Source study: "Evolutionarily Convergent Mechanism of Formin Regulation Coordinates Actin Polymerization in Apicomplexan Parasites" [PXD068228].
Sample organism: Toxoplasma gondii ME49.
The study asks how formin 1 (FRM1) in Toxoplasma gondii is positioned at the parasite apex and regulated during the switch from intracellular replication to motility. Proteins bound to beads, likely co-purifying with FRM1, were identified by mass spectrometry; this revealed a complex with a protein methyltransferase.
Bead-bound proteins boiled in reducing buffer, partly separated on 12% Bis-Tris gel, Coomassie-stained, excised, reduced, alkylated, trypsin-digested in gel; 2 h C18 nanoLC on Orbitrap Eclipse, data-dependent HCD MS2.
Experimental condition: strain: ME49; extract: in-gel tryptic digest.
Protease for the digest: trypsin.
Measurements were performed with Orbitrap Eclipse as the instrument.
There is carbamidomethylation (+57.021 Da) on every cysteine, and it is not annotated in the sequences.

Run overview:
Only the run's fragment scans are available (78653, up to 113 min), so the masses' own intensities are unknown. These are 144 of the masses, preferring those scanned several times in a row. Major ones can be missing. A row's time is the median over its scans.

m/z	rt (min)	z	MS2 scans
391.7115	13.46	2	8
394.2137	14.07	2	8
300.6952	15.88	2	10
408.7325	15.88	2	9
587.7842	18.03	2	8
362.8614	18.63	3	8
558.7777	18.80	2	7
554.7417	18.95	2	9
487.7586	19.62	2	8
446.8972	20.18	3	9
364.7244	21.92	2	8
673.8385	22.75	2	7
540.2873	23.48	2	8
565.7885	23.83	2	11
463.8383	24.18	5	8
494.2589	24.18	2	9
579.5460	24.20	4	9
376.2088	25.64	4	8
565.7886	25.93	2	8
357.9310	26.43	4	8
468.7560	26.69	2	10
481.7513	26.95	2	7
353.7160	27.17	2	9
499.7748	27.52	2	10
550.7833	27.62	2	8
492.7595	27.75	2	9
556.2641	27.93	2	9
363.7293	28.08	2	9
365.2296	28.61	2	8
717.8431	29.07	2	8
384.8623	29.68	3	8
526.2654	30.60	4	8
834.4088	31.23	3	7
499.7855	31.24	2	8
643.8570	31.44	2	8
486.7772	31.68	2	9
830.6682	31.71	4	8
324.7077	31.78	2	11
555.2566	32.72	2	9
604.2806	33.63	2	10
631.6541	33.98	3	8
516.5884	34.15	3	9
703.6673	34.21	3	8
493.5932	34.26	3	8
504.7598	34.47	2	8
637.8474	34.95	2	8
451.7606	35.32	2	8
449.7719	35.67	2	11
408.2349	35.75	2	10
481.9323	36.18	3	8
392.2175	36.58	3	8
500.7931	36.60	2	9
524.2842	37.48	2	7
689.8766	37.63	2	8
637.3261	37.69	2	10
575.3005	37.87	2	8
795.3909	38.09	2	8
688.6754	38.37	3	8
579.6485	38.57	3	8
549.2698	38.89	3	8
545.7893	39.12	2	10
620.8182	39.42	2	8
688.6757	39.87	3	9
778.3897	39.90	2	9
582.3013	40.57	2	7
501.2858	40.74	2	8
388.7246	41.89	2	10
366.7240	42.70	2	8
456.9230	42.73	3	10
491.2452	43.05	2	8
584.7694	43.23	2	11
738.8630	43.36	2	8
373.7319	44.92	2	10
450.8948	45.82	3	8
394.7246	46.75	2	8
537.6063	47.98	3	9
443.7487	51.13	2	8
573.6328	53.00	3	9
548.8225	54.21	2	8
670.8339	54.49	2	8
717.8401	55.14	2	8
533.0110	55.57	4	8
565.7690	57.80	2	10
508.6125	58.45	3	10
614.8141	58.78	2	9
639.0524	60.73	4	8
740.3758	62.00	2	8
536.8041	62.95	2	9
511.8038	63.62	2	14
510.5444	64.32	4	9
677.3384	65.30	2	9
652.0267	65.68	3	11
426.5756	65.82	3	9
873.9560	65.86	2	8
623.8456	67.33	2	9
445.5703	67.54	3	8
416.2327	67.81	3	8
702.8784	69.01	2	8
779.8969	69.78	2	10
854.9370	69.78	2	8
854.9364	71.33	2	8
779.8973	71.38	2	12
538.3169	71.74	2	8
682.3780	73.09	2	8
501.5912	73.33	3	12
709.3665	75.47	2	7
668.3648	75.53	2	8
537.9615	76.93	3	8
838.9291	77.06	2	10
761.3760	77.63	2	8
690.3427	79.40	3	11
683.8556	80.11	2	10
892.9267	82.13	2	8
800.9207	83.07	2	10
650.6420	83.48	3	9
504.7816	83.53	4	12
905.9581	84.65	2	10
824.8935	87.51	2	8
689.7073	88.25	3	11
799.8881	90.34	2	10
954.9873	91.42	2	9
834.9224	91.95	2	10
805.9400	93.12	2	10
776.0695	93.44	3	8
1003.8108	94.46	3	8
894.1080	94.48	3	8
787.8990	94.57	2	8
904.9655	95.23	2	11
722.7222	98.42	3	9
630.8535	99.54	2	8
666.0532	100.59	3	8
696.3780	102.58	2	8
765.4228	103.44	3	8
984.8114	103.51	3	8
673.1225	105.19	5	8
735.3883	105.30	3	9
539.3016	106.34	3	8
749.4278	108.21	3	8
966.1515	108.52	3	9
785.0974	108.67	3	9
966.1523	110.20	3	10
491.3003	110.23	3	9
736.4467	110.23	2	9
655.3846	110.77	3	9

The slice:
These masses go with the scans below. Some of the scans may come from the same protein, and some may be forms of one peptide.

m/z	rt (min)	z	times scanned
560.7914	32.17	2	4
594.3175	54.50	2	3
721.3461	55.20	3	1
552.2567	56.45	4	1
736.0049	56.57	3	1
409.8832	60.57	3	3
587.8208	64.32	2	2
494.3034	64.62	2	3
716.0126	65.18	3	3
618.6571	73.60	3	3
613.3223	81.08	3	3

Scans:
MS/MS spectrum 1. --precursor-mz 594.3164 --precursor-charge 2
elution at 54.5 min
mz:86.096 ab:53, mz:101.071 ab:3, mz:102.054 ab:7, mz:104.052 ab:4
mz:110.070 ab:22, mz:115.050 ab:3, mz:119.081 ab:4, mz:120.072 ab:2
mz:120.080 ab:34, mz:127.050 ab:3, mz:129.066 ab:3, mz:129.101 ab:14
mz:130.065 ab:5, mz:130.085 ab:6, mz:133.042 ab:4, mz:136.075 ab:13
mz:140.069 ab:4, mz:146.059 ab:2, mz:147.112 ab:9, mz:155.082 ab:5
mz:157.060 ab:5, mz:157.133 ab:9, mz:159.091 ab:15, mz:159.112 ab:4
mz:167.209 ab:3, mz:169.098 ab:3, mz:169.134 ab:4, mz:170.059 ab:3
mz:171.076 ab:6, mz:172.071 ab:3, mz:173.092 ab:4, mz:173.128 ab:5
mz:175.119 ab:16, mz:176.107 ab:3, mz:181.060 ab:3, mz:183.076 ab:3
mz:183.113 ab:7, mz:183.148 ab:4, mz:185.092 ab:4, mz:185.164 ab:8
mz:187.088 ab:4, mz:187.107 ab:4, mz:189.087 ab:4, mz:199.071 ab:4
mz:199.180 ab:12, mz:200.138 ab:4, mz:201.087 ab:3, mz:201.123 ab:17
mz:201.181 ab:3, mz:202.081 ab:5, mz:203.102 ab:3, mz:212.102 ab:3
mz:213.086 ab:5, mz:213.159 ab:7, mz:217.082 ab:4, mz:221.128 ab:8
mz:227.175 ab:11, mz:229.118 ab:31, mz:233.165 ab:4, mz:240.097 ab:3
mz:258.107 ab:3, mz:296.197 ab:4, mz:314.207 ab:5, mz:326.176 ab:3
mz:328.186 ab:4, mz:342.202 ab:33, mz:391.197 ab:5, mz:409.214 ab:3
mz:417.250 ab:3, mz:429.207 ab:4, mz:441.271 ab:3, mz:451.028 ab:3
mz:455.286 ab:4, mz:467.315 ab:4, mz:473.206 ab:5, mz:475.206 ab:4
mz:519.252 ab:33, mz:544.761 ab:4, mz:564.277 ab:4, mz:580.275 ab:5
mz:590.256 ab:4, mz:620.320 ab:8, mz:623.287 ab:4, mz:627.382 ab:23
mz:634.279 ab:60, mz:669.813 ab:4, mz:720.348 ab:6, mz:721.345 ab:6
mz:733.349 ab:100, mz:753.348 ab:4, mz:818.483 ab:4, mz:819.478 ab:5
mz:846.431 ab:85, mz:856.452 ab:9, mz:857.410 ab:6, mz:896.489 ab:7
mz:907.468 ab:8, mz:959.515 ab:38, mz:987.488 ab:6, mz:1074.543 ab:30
Hits:
1. IDILVDQSER (prob. 0.99)
Protein: Vesicle-associated membrane protein, putative (TGME49_230430, A0A125YLL7)
Peak labels: 175.12 = y1, 391.20 = y3, 519.25 = y4, 634.28 = y5, 733.35 = y6, 846.43 = y7, 959.52 = y8, 1074.54 = y9, 229.12 = b2, 342.20 = b3, 455.29 = b4, 201.12 = a2, 314.21 = a3, 185.16 = int. LV-CO, 189.09 = int. SE-CO, 199.07 = int. SE-H2O, 199.18 = int. IL-CO, 213.16 = int. LV, 217.08 = int. SE, 227.18 = int. IL, 328.19 = int. LVD, 441.27 = int. DILV, 86.10 = imm. L/I, 101.07 = imm. Q, 102.05 = imm. E

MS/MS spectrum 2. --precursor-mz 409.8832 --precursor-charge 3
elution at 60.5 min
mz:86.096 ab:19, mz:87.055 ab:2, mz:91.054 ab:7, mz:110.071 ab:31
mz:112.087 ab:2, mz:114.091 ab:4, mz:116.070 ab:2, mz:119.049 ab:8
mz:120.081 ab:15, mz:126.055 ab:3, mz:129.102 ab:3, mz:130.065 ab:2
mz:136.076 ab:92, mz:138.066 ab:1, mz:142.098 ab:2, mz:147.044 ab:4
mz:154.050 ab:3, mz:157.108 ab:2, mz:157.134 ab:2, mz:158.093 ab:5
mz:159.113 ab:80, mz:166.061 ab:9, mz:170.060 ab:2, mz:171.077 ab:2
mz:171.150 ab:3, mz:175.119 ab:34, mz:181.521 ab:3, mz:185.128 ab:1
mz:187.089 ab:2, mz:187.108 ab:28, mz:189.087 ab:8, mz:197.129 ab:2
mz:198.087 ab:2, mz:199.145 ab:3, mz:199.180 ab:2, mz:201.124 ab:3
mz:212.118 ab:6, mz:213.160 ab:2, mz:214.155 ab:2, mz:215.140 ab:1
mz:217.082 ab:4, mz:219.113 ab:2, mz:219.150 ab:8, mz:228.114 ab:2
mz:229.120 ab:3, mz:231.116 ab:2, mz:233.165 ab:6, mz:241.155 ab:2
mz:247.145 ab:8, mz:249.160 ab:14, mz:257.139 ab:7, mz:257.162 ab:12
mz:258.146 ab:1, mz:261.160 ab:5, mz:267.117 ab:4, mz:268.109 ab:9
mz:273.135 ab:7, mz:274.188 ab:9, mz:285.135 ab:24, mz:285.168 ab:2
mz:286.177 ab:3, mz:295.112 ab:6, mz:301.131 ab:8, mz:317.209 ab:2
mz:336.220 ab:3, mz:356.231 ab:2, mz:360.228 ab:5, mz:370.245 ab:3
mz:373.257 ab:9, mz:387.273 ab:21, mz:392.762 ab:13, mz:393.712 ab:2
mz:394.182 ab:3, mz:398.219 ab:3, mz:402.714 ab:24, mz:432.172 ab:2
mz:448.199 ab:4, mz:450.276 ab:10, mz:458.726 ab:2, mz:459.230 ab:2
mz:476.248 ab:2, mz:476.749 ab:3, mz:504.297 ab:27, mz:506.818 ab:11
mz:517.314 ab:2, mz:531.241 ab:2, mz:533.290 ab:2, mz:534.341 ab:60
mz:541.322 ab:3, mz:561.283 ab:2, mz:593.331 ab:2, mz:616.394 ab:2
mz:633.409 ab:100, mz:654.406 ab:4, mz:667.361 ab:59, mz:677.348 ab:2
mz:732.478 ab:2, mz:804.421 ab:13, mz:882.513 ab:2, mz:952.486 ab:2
Hits:
1. YIFHYMVVR (prob. 0.99)
Protein: Vesicle-associated membrane protein, putative (TGME49_230430, A0A125YLL7)
Peak labels: 175.12 = y1, 274.19 = y2, 373.26 = y3, 504.30 = y4, 667.36 = y5, 804.42 = y6, 402.71 = y6(2+), 476.25 = y7(2+), 561.28 = b4, 157.11 = y1-H2O, 158.09 = y1-NH3, 257.16 = y2-NH3, 356.23 = y3-NH3, 249.16 = a2, 533.29 = a4, 394.18 = int. YMV, 398.22 = int. IFH, 432.17 = int. HYM, 448.20 = int. FHY, 531.24 = int. HYMV, 86.10 = imm. L/I, 110.07 = imm. H, 112.09 = imm. R-NH3, 120.08 = imm. F, 136.08 = imm. Y, 476.75 = y7(2+) M+1
Probable co-eluting peptide: SVVFLVR [z=2] - 187.11 = b2, 286.18 = b3, 387.27 = y3, 534.34 = y4, 633.41 = y5, 732.48 = y6

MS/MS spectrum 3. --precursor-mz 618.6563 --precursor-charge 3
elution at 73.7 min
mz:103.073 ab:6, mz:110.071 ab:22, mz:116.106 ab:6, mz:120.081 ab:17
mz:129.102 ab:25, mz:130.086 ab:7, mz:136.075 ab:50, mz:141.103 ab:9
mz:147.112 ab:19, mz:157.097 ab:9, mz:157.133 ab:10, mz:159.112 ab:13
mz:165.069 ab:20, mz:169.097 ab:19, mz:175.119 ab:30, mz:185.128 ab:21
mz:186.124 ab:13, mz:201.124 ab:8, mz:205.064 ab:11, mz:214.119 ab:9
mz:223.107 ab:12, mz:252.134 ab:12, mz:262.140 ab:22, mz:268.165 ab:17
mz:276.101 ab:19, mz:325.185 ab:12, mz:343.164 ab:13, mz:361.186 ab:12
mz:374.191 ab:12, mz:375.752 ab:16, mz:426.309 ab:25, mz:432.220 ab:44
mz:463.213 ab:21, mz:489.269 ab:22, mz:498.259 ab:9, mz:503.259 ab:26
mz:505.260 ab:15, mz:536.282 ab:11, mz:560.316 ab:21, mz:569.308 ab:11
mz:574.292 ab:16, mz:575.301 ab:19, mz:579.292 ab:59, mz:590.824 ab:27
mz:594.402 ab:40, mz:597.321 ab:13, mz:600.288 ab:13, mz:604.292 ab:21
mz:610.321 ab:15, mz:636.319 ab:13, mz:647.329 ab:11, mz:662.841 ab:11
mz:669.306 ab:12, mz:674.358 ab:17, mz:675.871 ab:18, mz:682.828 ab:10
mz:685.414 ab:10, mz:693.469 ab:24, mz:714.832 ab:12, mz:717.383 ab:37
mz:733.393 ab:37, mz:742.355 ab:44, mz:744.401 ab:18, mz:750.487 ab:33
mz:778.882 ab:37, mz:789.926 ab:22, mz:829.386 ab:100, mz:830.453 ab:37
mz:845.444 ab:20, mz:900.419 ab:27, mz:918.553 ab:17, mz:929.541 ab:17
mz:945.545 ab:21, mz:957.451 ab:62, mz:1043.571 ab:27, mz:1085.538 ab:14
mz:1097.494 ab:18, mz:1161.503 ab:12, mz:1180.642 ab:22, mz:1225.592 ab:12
Hits:
1. M(+15.99)QIDGIHNVLIDNIDK (prob. 0.99)
Protein: Vesicle-associated membrane protein, putative (TGME49_230430, A0A125YLL7)
Peak labels: 147.11 = y1, 262.14 = y2, 489.27 = y4, 604.29 = y5, 717.38 = y6, 830.45 = y7, 929.54 = y8, 1043.57 = y9, 1180.64 = y10, 590.82 = y10(2+), 675.87 = y12(2+), 733.39 = y13(2+), 789.93 = y14(2+), 276.10 = b2, 463.21 = b8(2+), 129.10 = y1-H2O, 130.09 = y1-NH3, 845.44 = y15-NH3(2+), 325.19 = b3-CH4SO, 610.32 = b6-CH4SO, 361.19 = a3, 597.32 = precursor-CH4SO(3+), 343.16 = int. IDN, 110.07 = imm. H
Probable co-eluting peptide: KLALPAVGM(+15.99)GASYFAADR [z=3] - 175.12 = y1, 426.31 = b4, 432.22 = y4, 579.29 = y5, 693.47 = b7, 742.36 = y6, 750.49 = b8, 829.39 = y7, 900.42 = y8, 1161.50 = y11

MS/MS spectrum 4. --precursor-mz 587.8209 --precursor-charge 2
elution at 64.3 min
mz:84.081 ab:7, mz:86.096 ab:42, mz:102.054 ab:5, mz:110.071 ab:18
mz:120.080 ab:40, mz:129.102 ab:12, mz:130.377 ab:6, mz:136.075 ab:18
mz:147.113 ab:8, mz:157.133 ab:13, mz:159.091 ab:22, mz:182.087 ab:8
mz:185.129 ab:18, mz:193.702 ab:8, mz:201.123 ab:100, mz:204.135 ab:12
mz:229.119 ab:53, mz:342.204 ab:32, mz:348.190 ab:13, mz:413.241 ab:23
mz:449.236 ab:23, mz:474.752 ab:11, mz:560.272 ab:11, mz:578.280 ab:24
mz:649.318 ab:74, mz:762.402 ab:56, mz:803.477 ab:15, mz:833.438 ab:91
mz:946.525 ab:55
Hits:
1. DIIALAETGSGK (prob. 0.99)
Protein: DEAD/DEAH box helicase family protein (TGME49_279330, A0A125YT38)
Peak labels: 147.11 = y1, 204.14 = y2, 348.19 = y4, 449.24 = y5, 578.28 = y6, 649.32 = y7, 762.40 = y8, 833.44 = y9, 946.53 = y10, 229.12 = b2, 342.20 = b3, 413.24 = b4, 129.10 = y1-H2O, 560.27 = y6-H2O, 201.12 = a2, 157.13 = int. IA-CO, 185.13 = int. IA, 84.08 = imm. K-NH3, 86.10 = imm. L/I, 102.05 = imm. E

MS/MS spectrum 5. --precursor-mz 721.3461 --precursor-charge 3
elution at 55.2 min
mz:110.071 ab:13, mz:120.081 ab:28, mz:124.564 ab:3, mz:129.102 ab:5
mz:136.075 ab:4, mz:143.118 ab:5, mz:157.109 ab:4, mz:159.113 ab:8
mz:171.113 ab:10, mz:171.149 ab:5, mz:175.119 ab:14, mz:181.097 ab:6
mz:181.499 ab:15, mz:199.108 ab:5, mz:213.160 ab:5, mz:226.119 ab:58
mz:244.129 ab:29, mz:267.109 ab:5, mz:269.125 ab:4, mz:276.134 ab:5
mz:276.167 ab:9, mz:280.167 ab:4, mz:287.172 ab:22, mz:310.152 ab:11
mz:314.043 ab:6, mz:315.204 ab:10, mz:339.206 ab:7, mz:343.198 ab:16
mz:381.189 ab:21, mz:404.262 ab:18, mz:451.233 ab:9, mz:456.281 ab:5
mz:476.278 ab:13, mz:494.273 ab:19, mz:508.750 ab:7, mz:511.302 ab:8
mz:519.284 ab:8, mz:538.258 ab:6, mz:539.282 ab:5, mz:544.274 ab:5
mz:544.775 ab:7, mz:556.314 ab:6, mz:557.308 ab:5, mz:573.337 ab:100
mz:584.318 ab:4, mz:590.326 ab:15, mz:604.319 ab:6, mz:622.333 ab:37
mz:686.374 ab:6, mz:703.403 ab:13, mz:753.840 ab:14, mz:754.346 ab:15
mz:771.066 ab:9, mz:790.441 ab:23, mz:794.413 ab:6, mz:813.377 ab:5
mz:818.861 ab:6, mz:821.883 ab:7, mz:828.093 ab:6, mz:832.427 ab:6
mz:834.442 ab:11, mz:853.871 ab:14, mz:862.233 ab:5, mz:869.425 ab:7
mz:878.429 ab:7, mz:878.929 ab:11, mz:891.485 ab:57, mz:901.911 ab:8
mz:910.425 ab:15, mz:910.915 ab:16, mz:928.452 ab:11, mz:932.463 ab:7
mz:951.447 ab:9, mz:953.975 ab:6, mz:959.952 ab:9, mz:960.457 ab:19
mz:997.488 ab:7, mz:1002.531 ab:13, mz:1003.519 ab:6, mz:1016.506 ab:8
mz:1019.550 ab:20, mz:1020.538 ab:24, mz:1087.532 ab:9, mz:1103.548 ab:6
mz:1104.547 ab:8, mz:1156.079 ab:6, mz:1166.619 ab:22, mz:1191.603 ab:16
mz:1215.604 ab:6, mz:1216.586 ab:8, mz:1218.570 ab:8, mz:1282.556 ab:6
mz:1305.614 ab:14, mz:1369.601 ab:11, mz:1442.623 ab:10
Hits:
1. GSVVLAEHSDM(+15.99)EGNFPTVTR (prob. 0.99)
Protein: Vesicle-associated membrane protein, putative (TGME49_230430, A0A125YLL7)
Peak labels: 175.12 = y1, 276.17 = y2, 476.28 = y4, 573.34 = y5, 287.17 = y5(2+), 834.44 = y7, 1282.56 = y11, 1369.60 = y12, 753.84 = y13(2+), 853.87 = y15(2+), 910.43 = y16(2+), 959.95 = y17(2+), 244.13 = b3, 343.20 = b4, 456.28 = b5, 1442.62 = b14, 157.11 = y1-H2O, 556.31 = y5-NH3, 1103.55 = y10-CH4SO, 1218.57 = y11-CH4SO, 1305.61 = y12-CH4SO, 821.88 = y15-CH4SO(2+), 901.91 = y16-NH3(2+), 951.45 = y17-NH3(2+), 226.12 = b3-H2O, 315.20 = a4, 171.11 = int. PT-CO, 181.10 = int. PT-H2O, 199.11 = int. PT, 213.16 = int. VL, 267.11 = int. EH, 451.23 = int. LAEH, 110.07 = imm. H, 120.08 = imm. F, 754.35 = y13(2+) M+1, 960.46 = y17(2+) M+1, 1104.55 = y10-CH4SO M+1
Probable co-eluting peptide: ATHALQPTGTGSVAFTRPGQGSNAQFQTSLADKTR [z=5] - 310.15 = b3, 381.19 = b4, 404.26 = y3, 494.27 = b5, 590.33 = y5, 622.33 = b6, 790.44 = y7, 891.49 = y8, 1019.55 = y9, 1166.62 = y10

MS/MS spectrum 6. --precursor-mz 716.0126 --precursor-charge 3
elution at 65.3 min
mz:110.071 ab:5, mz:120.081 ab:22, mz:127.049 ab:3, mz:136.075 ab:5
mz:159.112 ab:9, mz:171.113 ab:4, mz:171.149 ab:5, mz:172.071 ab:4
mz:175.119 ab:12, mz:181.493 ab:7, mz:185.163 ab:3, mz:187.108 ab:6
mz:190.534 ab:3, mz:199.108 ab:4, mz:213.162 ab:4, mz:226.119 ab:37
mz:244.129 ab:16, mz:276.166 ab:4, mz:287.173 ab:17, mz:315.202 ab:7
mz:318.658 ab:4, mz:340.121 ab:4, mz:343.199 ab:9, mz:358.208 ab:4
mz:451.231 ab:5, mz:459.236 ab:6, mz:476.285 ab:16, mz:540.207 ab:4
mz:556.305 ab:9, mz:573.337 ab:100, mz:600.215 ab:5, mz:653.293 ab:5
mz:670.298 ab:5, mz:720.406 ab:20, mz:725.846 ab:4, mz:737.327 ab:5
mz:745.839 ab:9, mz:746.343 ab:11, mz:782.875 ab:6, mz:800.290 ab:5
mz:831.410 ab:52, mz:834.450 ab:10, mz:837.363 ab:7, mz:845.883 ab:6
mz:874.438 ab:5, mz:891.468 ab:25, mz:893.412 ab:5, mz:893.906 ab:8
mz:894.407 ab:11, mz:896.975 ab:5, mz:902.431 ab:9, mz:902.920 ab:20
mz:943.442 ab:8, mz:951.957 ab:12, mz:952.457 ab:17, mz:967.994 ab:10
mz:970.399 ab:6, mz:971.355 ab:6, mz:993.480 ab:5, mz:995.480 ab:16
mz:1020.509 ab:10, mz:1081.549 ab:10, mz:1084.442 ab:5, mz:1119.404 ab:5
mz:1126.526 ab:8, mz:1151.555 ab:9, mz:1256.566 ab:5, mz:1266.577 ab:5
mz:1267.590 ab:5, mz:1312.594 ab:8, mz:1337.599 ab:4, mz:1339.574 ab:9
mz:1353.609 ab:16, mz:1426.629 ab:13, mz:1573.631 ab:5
Against scan 5, the neutral mass is about 16.00 Da lighter. Recurring here: scan 5's b3, b4, y1, y2, y4, y5, y5(2+) and y7. Moved by the same mass, divided by the ion's charge: scan 5's b14 to 1426.63, y11 to 1266.58, y12 to 1353.61, y13(2+) to 745.84, y15(2+) to 845.88.
Hits:
1. GSVVLAEHSDMEGNFPTVTR (prob. 0.99)
Protein: Vesicle-associated membrane protein, putative (TGME49_230430, A0A125YLL7)
Peak labels: 175.12 = y1, 276.17 = y2, 476.29 = y4, 573.34 = y5, 287.17 = y5(2+), 720.41 = y6, 834.45 = y7, 891.47 = y8, 1020.51 = y9, 1151.56 = y10, 1266.58 = y11, 1353.61 = y12, 745.84 = y13(2+), 845.88 = y15(2+), 902.43 = y16(2+), 951.96 = y17(2+), 244.13 = b3, 343.20 = b4, 995.48 = b10, 1126.53 = b11, 1312.59 = b13, 1426.63 = b14, 358.21 = y3-NH3, 556.31 = y5-NH3, 874.44 = y8-NH3, 737.33 = y13-NH3(2+), 837.36 = y15-NH3(2+), 893.41 = y16-H2O(2+), 893.91 = y16-NH3(2+), 943.44 = y17-NH3(2+), 127.05 = b2-H2O, 226.12 = b3-H2O, 315.20 = a4, 159.11 = int. SV-CO, 171.11 = int. PT-CO, 172.07 = int. GN, 187.11 = int. SV, 199.11 = int. PT, 213.16 = int. VL, 451.23 = int. LAEH, 110.07 = imm. H, 120.08 = imm. F, 746.34 = y13(2+) M+1, 894.41 = y16-NH3(2+) M+1, 952.46 = y17(2+) M+1, 1267.59 = y11 M+1

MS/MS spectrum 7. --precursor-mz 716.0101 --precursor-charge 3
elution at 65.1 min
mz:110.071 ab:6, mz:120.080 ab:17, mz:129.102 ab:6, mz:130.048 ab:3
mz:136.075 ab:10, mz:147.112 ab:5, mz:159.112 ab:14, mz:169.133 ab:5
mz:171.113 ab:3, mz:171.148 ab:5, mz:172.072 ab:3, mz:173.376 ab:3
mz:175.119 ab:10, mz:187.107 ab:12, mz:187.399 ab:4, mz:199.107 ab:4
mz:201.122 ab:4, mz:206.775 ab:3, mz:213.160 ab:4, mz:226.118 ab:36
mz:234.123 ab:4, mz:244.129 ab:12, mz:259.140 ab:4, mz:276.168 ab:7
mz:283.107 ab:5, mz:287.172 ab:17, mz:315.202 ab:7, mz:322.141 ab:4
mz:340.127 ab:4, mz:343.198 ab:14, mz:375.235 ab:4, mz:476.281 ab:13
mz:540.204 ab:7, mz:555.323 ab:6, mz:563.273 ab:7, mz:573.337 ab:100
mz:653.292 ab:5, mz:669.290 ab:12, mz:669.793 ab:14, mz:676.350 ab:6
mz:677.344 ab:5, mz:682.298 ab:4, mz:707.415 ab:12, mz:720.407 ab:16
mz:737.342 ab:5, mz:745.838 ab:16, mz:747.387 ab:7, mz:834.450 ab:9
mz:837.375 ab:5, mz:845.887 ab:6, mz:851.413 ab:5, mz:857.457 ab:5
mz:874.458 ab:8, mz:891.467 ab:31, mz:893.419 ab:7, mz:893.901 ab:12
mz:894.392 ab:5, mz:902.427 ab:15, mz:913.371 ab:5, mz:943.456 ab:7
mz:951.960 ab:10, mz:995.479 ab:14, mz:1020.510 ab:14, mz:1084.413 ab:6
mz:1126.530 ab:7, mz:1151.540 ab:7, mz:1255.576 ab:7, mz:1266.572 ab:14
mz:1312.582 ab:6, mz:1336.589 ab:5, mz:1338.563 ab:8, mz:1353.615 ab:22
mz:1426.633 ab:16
Same precursor as scan 6 and at about the same time. Shared peaks include that scan's y9, y10, y11, y12, y13(2+), y15(2+), y16(2+) and y17(2+).
Hits:
1. GSVVLAEHSDMEGNFPTVTR (prob. 0.99)
Protein: Vesicle-associated membrane protein, putative (TGME49_230430, A0A125YLL7)
Peak labels: 175.12 = y1, 276.17 = y2, 375.24 = y3, 476.28 = y4, 573.34 = y5, 287.17 = y5(2+), 720.41 = y6, 834.45 = y7, 891.47 = y8, 1020.51 = y9, 1151.54 = y10, 1266.57 = y11, 1353.62 = y12, 745.84 = y13(2+), 845.89 = y15(2+), 902.43 = y16(2+), 951.96 = y17(2+), 244.13 = b3, 343.20 = b4, 995.48 = b10, 1126.53 = b11, 1255.58 = b12, 1312.58 = b13, 1426.63 = b14, 259.14 = y2-NH3, 555.32 = y5-H2O, 1336.59 = y12-NH3, 837.38 = y15-NH3(2+), 893.42 = y16-H2O(2+), 893.90 = y16-NH3(2+), 943.46 = y17-NH3(2+), 226.12 = b3-H2O, 315.20 = a4, 159.11 = int. SV-CO, 171.11 = int. PT-CO, 172.07 = int. GN, 187.11 = int. SV, 199.11 = int. PT, 201.12 = int. TV, 213.16 = int. VL, 340.13 = int. HSD, 110.07 = imm. H, 120.08 = imm. F

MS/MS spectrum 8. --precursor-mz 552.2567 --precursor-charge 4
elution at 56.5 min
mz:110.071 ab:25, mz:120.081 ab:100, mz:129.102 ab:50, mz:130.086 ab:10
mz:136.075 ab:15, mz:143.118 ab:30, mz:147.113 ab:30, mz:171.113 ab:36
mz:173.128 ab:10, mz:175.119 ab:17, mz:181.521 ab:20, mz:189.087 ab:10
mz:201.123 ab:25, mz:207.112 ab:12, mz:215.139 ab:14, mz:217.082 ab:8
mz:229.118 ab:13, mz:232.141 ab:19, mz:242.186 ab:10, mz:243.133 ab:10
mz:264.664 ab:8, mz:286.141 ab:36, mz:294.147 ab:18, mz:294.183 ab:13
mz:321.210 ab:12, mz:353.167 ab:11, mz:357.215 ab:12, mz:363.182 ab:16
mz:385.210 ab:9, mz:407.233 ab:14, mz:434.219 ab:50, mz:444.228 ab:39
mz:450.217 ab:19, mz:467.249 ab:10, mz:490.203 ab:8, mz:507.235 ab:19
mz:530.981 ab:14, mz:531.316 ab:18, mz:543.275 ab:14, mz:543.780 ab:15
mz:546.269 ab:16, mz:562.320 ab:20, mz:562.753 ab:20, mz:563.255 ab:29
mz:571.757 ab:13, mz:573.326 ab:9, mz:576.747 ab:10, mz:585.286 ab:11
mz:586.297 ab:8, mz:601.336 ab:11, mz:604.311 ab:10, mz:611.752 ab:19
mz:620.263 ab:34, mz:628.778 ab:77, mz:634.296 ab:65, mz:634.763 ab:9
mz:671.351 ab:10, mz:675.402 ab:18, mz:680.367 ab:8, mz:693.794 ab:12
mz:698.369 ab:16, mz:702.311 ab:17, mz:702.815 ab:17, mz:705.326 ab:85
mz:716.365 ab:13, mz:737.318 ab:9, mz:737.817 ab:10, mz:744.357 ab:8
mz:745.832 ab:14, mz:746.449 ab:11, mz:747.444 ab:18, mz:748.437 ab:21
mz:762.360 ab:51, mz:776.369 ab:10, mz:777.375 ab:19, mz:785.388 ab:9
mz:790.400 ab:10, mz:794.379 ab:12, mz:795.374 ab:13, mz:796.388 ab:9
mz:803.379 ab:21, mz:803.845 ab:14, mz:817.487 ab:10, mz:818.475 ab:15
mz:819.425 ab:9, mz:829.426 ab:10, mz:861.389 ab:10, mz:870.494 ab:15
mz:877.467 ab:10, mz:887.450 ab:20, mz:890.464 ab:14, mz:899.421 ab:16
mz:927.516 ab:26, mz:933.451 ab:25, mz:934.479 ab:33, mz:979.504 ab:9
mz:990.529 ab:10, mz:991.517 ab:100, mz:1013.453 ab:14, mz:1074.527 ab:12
Hits:
1. LKDLMDSFNENHQAEAMGR (prob. 0.99)
Protein: Vesicle-associated membrane protein, putative (TGME49_230430, A0A125YLL7)
Peak labels: 175.12 = y1, 232.14 = y2, 363.18 = y3, 434.22 = y4, 563.26 = y5, 634.30 = y6, 762.36 = y7, 899.42 = y8, 450.22 = y8(2+), 1013.45 = y9, 507.24 = y9(2+), 571.76 = y10(2+), 628.78 = y11(2+), 702.31 = y12(2+), 745.83 = y13(2+), 242.19 = b2, 357.22 = b3, 601.34 = b5, 716.37 = b6, 744.36 = y7-H2O, 562.75 = y10-H2O(2+), 620.26 = y11-NH3(2+), 693.79 = y12-NH3(2+), 737.32 = y13-NH3(2+), 785.39 = b7-H2O, 933.45 = b8-NH3, 110.07 = imm. H, 120.08 = imm. F, 702.82 = y12(2+) M+1, 737.82 = y13-NH3(2+) M+1

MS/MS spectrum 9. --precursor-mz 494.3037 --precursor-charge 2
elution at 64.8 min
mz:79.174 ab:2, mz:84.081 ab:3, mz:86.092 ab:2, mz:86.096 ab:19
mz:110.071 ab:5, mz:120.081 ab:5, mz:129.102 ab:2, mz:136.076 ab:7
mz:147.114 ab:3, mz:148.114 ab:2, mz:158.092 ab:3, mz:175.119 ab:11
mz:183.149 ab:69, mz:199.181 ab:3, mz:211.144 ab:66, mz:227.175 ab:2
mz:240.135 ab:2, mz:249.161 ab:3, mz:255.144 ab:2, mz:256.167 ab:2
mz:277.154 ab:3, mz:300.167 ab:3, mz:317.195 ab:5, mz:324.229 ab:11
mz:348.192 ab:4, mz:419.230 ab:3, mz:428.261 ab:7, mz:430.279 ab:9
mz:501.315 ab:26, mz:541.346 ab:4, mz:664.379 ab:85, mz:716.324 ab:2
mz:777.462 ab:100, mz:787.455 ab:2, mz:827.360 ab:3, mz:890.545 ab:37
Hits:
1. PLIYALAAR (prob. 0.99)
Protein: Vesicle-associated membrane protein, putative (TGME49_230430, A0A125YLL7)
Peak labels: 175.12 = y1, 317.20 = y3, 430.28 = y4, 501.32 = y5, 664.38 = y6, 777.46 = y7, 890.55 = y8, 211.14 = b2, 324.23 = b3, 158.09 = y1-NH3, 300.17 = y3-NH3, 183.15 = a2, 199.18 = int. LI-CO, 227.18 = int. LI, 249.16 = int. IY-CO, 256.17 = int. ALA, 277.15 = int. IY, 348.19 = int. IYA, 419.23 = int. YALA, 86.10 = imm. L/I, 136.08 = imm. Y

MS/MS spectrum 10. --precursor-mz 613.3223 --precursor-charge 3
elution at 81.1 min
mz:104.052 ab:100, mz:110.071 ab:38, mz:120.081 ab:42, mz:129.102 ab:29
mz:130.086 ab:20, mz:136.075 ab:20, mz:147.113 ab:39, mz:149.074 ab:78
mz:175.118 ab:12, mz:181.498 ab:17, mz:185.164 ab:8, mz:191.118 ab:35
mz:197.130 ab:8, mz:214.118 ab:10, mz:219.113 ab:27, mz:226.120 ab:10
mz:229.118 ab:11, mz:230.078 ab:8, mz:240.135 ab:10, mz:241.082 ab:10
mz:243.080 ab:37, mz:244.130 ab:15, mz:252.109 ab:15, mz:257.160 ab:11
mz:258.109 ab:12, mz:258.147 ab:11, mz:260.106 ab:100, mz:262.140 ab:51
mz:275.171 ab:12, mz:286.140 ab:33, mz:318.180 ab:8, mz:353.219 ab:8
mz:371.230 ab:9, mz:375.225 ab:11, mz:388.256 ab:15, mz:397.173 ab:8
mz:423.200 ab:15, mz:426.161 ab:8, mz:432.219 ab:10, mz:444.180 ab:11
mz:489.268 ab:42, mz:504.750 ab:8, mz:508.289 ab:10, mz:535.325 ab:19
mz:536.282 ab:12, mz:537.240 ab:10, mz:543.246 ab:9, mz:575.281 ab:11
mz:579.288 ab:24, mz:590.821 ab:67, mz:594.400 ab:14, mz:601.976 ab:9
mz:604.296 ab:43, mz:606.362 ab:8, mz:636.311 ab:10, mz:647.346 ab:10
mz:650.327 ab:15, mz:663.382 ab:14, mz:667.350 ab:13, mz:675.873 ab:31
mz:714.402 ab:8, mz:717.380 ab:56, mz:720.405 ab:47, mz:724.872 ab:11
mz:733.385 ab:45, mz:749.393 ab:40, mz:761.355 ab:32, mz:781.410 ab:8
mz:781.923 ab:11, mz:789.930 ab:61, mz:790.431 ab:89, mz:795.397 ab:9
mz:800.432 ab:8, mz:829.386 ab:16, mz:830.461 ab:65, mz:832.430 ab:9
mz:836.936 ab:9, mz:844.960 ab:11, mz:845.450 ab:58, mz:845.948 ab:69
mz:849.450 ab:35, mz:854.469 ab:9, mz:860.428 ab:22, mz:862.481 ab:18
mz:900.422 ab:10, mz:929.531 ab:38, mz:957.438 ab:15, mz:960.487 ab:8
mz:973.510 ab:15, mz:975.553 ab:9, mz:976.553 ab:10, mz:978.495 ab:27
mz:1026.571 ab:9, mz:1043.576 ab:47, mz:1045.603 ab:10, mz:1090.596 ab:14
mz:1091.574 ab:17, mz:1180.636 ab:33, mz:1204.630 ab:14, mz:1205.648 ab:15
Compared with scan 3, this peptide measures about 16.00 Da lighter. Shared peaks include that scan's y7, y8, y9, y10, y10(2+), y12(2+), y13(2+) and y14(2+). Moved by the same mass: that scan's b2 to 260.11.
Hits:
1. MQIDGIHNVLIDNIDK (prob. 0.99)
Protein: Vesicle-associated membrane protein, putative (TGME49_230430, A0A125YLL7)
Peak labels: 147.11 = y1, 262.14 = y2, 375.23 = y3, 489.27 = y4, 604.30 = y5, 717.38 = y6, 830.46 = y7, 929.53 = y8, 1043.58 = y9, 1180.64 = y10, 590.82 = y10(2+), 675.87 = y12(2+), 733.39 = y13(2+), 789.93 = y14(2+), 260.11 = b2, 504.75 = b9(2+), 129.10 = y1-H2O, 130.09 = y1-NH3, 244.13 = y2-H2O, 724.87 = y13-NH3(2+), 781.41 = y14-NH3(2+), 844.96 = y15-H2O(2+), 845.45 = y15-NH3(2+), 243.08 = b2-NH3, 214.12 = int. NV, 229.12 = int. ID, 230.08 = int. DN, 252.11 = int. HN, 286.14 = int. IDG, 423.20 = int. DGIH, 104.05 = imm. M, 110.07 = imm. H, 790.43 = y14(2+) M+1, 845.95 = y15-NH3(2+) M+1
Probable co-eluting peptide: AFVDAAEGVEEGGAFLQK [z=3] - 219.11 = b2, 275.17 = y2, 318.18 = b3, 388.26 = y3, 535.33 = y4, 575.28 = b6, 606.36 = y5, 663.38 = y6, 720.41 = y7, 849.45 = y8, 978.50 = y9

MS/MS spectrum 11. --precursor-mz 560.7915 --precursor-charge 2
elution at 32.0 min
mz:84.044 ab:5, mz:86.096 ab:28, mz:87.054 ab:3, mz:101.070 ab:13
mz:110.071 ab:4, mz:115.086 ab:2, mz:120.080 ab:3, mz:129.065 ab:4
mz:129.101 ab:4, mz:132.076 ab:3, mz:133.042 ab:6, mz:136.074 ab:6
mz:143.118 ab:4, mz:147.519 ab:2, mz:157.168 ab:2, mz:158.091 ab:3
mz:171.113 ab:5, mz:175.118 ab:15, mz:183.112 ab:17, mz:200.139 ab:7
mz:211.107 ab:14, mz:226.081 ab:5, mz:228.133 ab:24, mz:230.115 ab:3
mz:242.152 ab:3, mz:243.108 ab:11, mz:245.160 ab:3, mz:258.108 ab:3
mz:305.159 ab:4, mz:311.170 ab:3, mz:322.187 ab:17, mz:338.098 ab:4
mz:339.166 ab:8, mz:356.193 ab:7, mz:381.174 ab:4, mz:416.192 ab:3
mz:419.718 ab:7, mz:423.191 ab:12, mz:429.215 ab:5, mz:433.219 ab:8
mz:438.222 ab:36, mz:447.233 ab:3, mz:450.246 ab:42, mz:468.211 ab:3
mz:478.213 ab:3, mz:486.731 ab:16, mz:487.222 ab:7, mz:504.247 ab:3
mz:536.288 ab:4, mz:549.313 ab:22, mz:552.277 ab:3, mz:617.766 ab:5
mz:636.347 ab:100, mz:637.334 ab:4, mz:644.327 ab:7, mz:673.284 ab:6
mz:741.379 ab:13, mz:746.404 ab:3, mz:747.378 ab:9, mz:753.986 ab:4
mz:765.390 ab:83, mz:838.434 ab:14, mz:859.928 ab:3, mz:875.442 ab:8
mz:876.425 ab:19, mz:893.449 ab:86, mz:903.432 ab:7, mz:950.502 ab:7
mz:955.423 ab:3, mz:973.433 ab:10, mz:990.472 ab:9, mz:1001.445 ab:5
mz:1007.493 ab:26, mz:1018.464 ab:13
Hits:
1. LNQESVQFR (prob. 0.99)
Protein: Vesicle-associated membrane protein, putative (TGME49_230430, A0A125YLL7)
Peak labels: 175.12 = y1, 322.19 = y2, 450.25 = y3, 549.31 = y4, 636.35 = y5, 765.39 = y6, 893.45 = y7, 447.23 = y7(2+), 1007.49 = y8, 504.25 = y8(2+), 228.13 = b2, 356.19 = b3, 158.09 = y1-NH3, 305.16 = y2-NH3, 433.22 = y3-NH3, 747.38 = y6-H2O, 875.44 = y7-H2O, 876.43 = y7-NH3, 438.22 = y7-H2O(2+), 990.47 = y8-NH3, 211.11 = b2-NH3, 339.17 = b3-NH3, 468.21 = b4-NH3, 200.14 = a2, 552.28 = precursor-NH3(2+), 230.12 = int. QE-CO, 243.11 = int. NQ, 258.11 = int. QE, 84.04 = imm. E-H2O, 86.10 = imm. L/I, 87.05 = imm. N, 101.07 = imm. Q, 120.08 = imm. F

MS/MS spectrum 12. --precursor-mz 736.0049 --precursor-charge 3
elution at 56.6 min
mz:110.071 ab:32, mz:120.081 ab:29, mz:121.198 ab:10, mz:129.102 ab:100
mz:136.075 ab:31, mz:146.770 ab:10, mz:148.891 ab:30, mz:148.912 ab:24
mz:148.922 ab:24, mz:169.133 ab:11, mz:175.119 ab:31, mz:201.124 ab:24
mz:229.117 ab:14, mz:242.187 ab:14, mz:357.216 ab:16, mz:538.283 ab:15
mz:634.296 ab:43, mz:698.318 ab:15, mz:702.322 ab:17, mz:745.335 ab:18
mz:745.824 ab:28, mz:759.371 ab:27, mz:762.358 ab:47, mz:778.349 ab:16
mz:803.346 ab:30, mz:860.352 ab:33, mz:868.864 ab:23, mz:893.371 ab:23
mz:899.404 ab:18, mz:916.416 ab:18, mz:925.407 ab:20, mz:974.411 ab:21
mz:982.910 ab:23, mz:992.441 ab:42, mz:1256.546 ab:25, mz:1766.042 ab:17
Same neutral mass as scan 8, at another charge and at about the same time. Recurring here: that scan's b2, b3, y1, y6, y7, y8, y12(2+) and y13(2+).
Hits:
1. LKDLMDSFNENHQAEAMGR (prob. 0.99)
Protein: Vesicle-associated membrane protein, putative (TGME49_230430, A0A125YLL7)
Peak labels: 175.12 = y1, 634.30 = y6, 762.36 = y7, 899.40 = y8, 1256.55 = y11, 702.32 = y12(2+), 745.82 = y13(2+), 803.35 = y14(2+), 868.86 = y15(2+), 925.41 = y16(2+), 982.91 = y17(2+), 698.32 = y18(3+), 242.19 = b2, 357.22 = b3, 745.34 = y7-NH3, 860.35 = y15-NH3(2+), 974.41 = y17-NH3(2+), 778.35 = b13-NH3(2+), 201.12 = int. DL-CO, 229.12 = int. DL, 110.07 = imm. H, 120.08 = imm. F

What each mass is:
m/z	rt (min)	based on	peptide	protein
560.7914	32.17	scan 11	LNQESVQFR	Vesicle-associated membrane protein, putative (A0A125YLL7)
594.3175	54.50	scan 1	IDILVDQSER	Vesicle-associated membrane protein, putative (A0A125YLL7)
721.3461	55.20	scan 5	GSVVLAEHSDM(+15.99)EGNFPTVTR	Vesicle-associated membrane protein, putative (A0A125YLL7)
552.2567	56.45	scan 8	LKDLMDSFNENHQAEAMGR	Vesicle-associated membrane protein, putative (A0A125YLL7)
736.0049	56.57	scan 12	LKDLMDSFNENHQAEAMGR	Vesicle-associated membrane protein, putative (A0A125YLL7)
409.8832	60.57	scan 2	YIFHYMVVR	Vesicle-associated membrane protein, putative (A0A125YLL7)
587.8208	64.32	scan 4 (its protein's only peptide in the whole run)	DIIALAETGSGK	DEAD/DEAH box helicase family protein (A0A125YT38) (rests on one peptide)
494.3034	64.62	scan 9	PLIYALAAR	Vesicle-associated membrane protein, putative (A0A125YLL7)
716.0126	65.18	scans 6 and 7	GSVVLAEHSDMEGNFPTVTR	Vesicle-associated membrane protein, putative (A0A125YLL7)
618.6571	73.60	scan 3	M(+15.99)QIDGIHNVLIDNIDK	Vesicle-associated membrane protein, putative (A0A125YLL7)
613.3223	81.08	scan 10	MQIDGIHNVLIDNIDK	Vesicle-associated membrane protein, putative (A0A125YLL7)

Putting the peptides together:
- Scans 1, 2, 3, 5, 6, 7, 8, 9, 10, 11 and 12: 7 peptides of Vesicle-associated membrane protein, putative (TGME49_230430, A0A125YLL7). These scans cover residues 2-30, 51-59, 111-129, 132-147 and 155-173 of its 221 residues.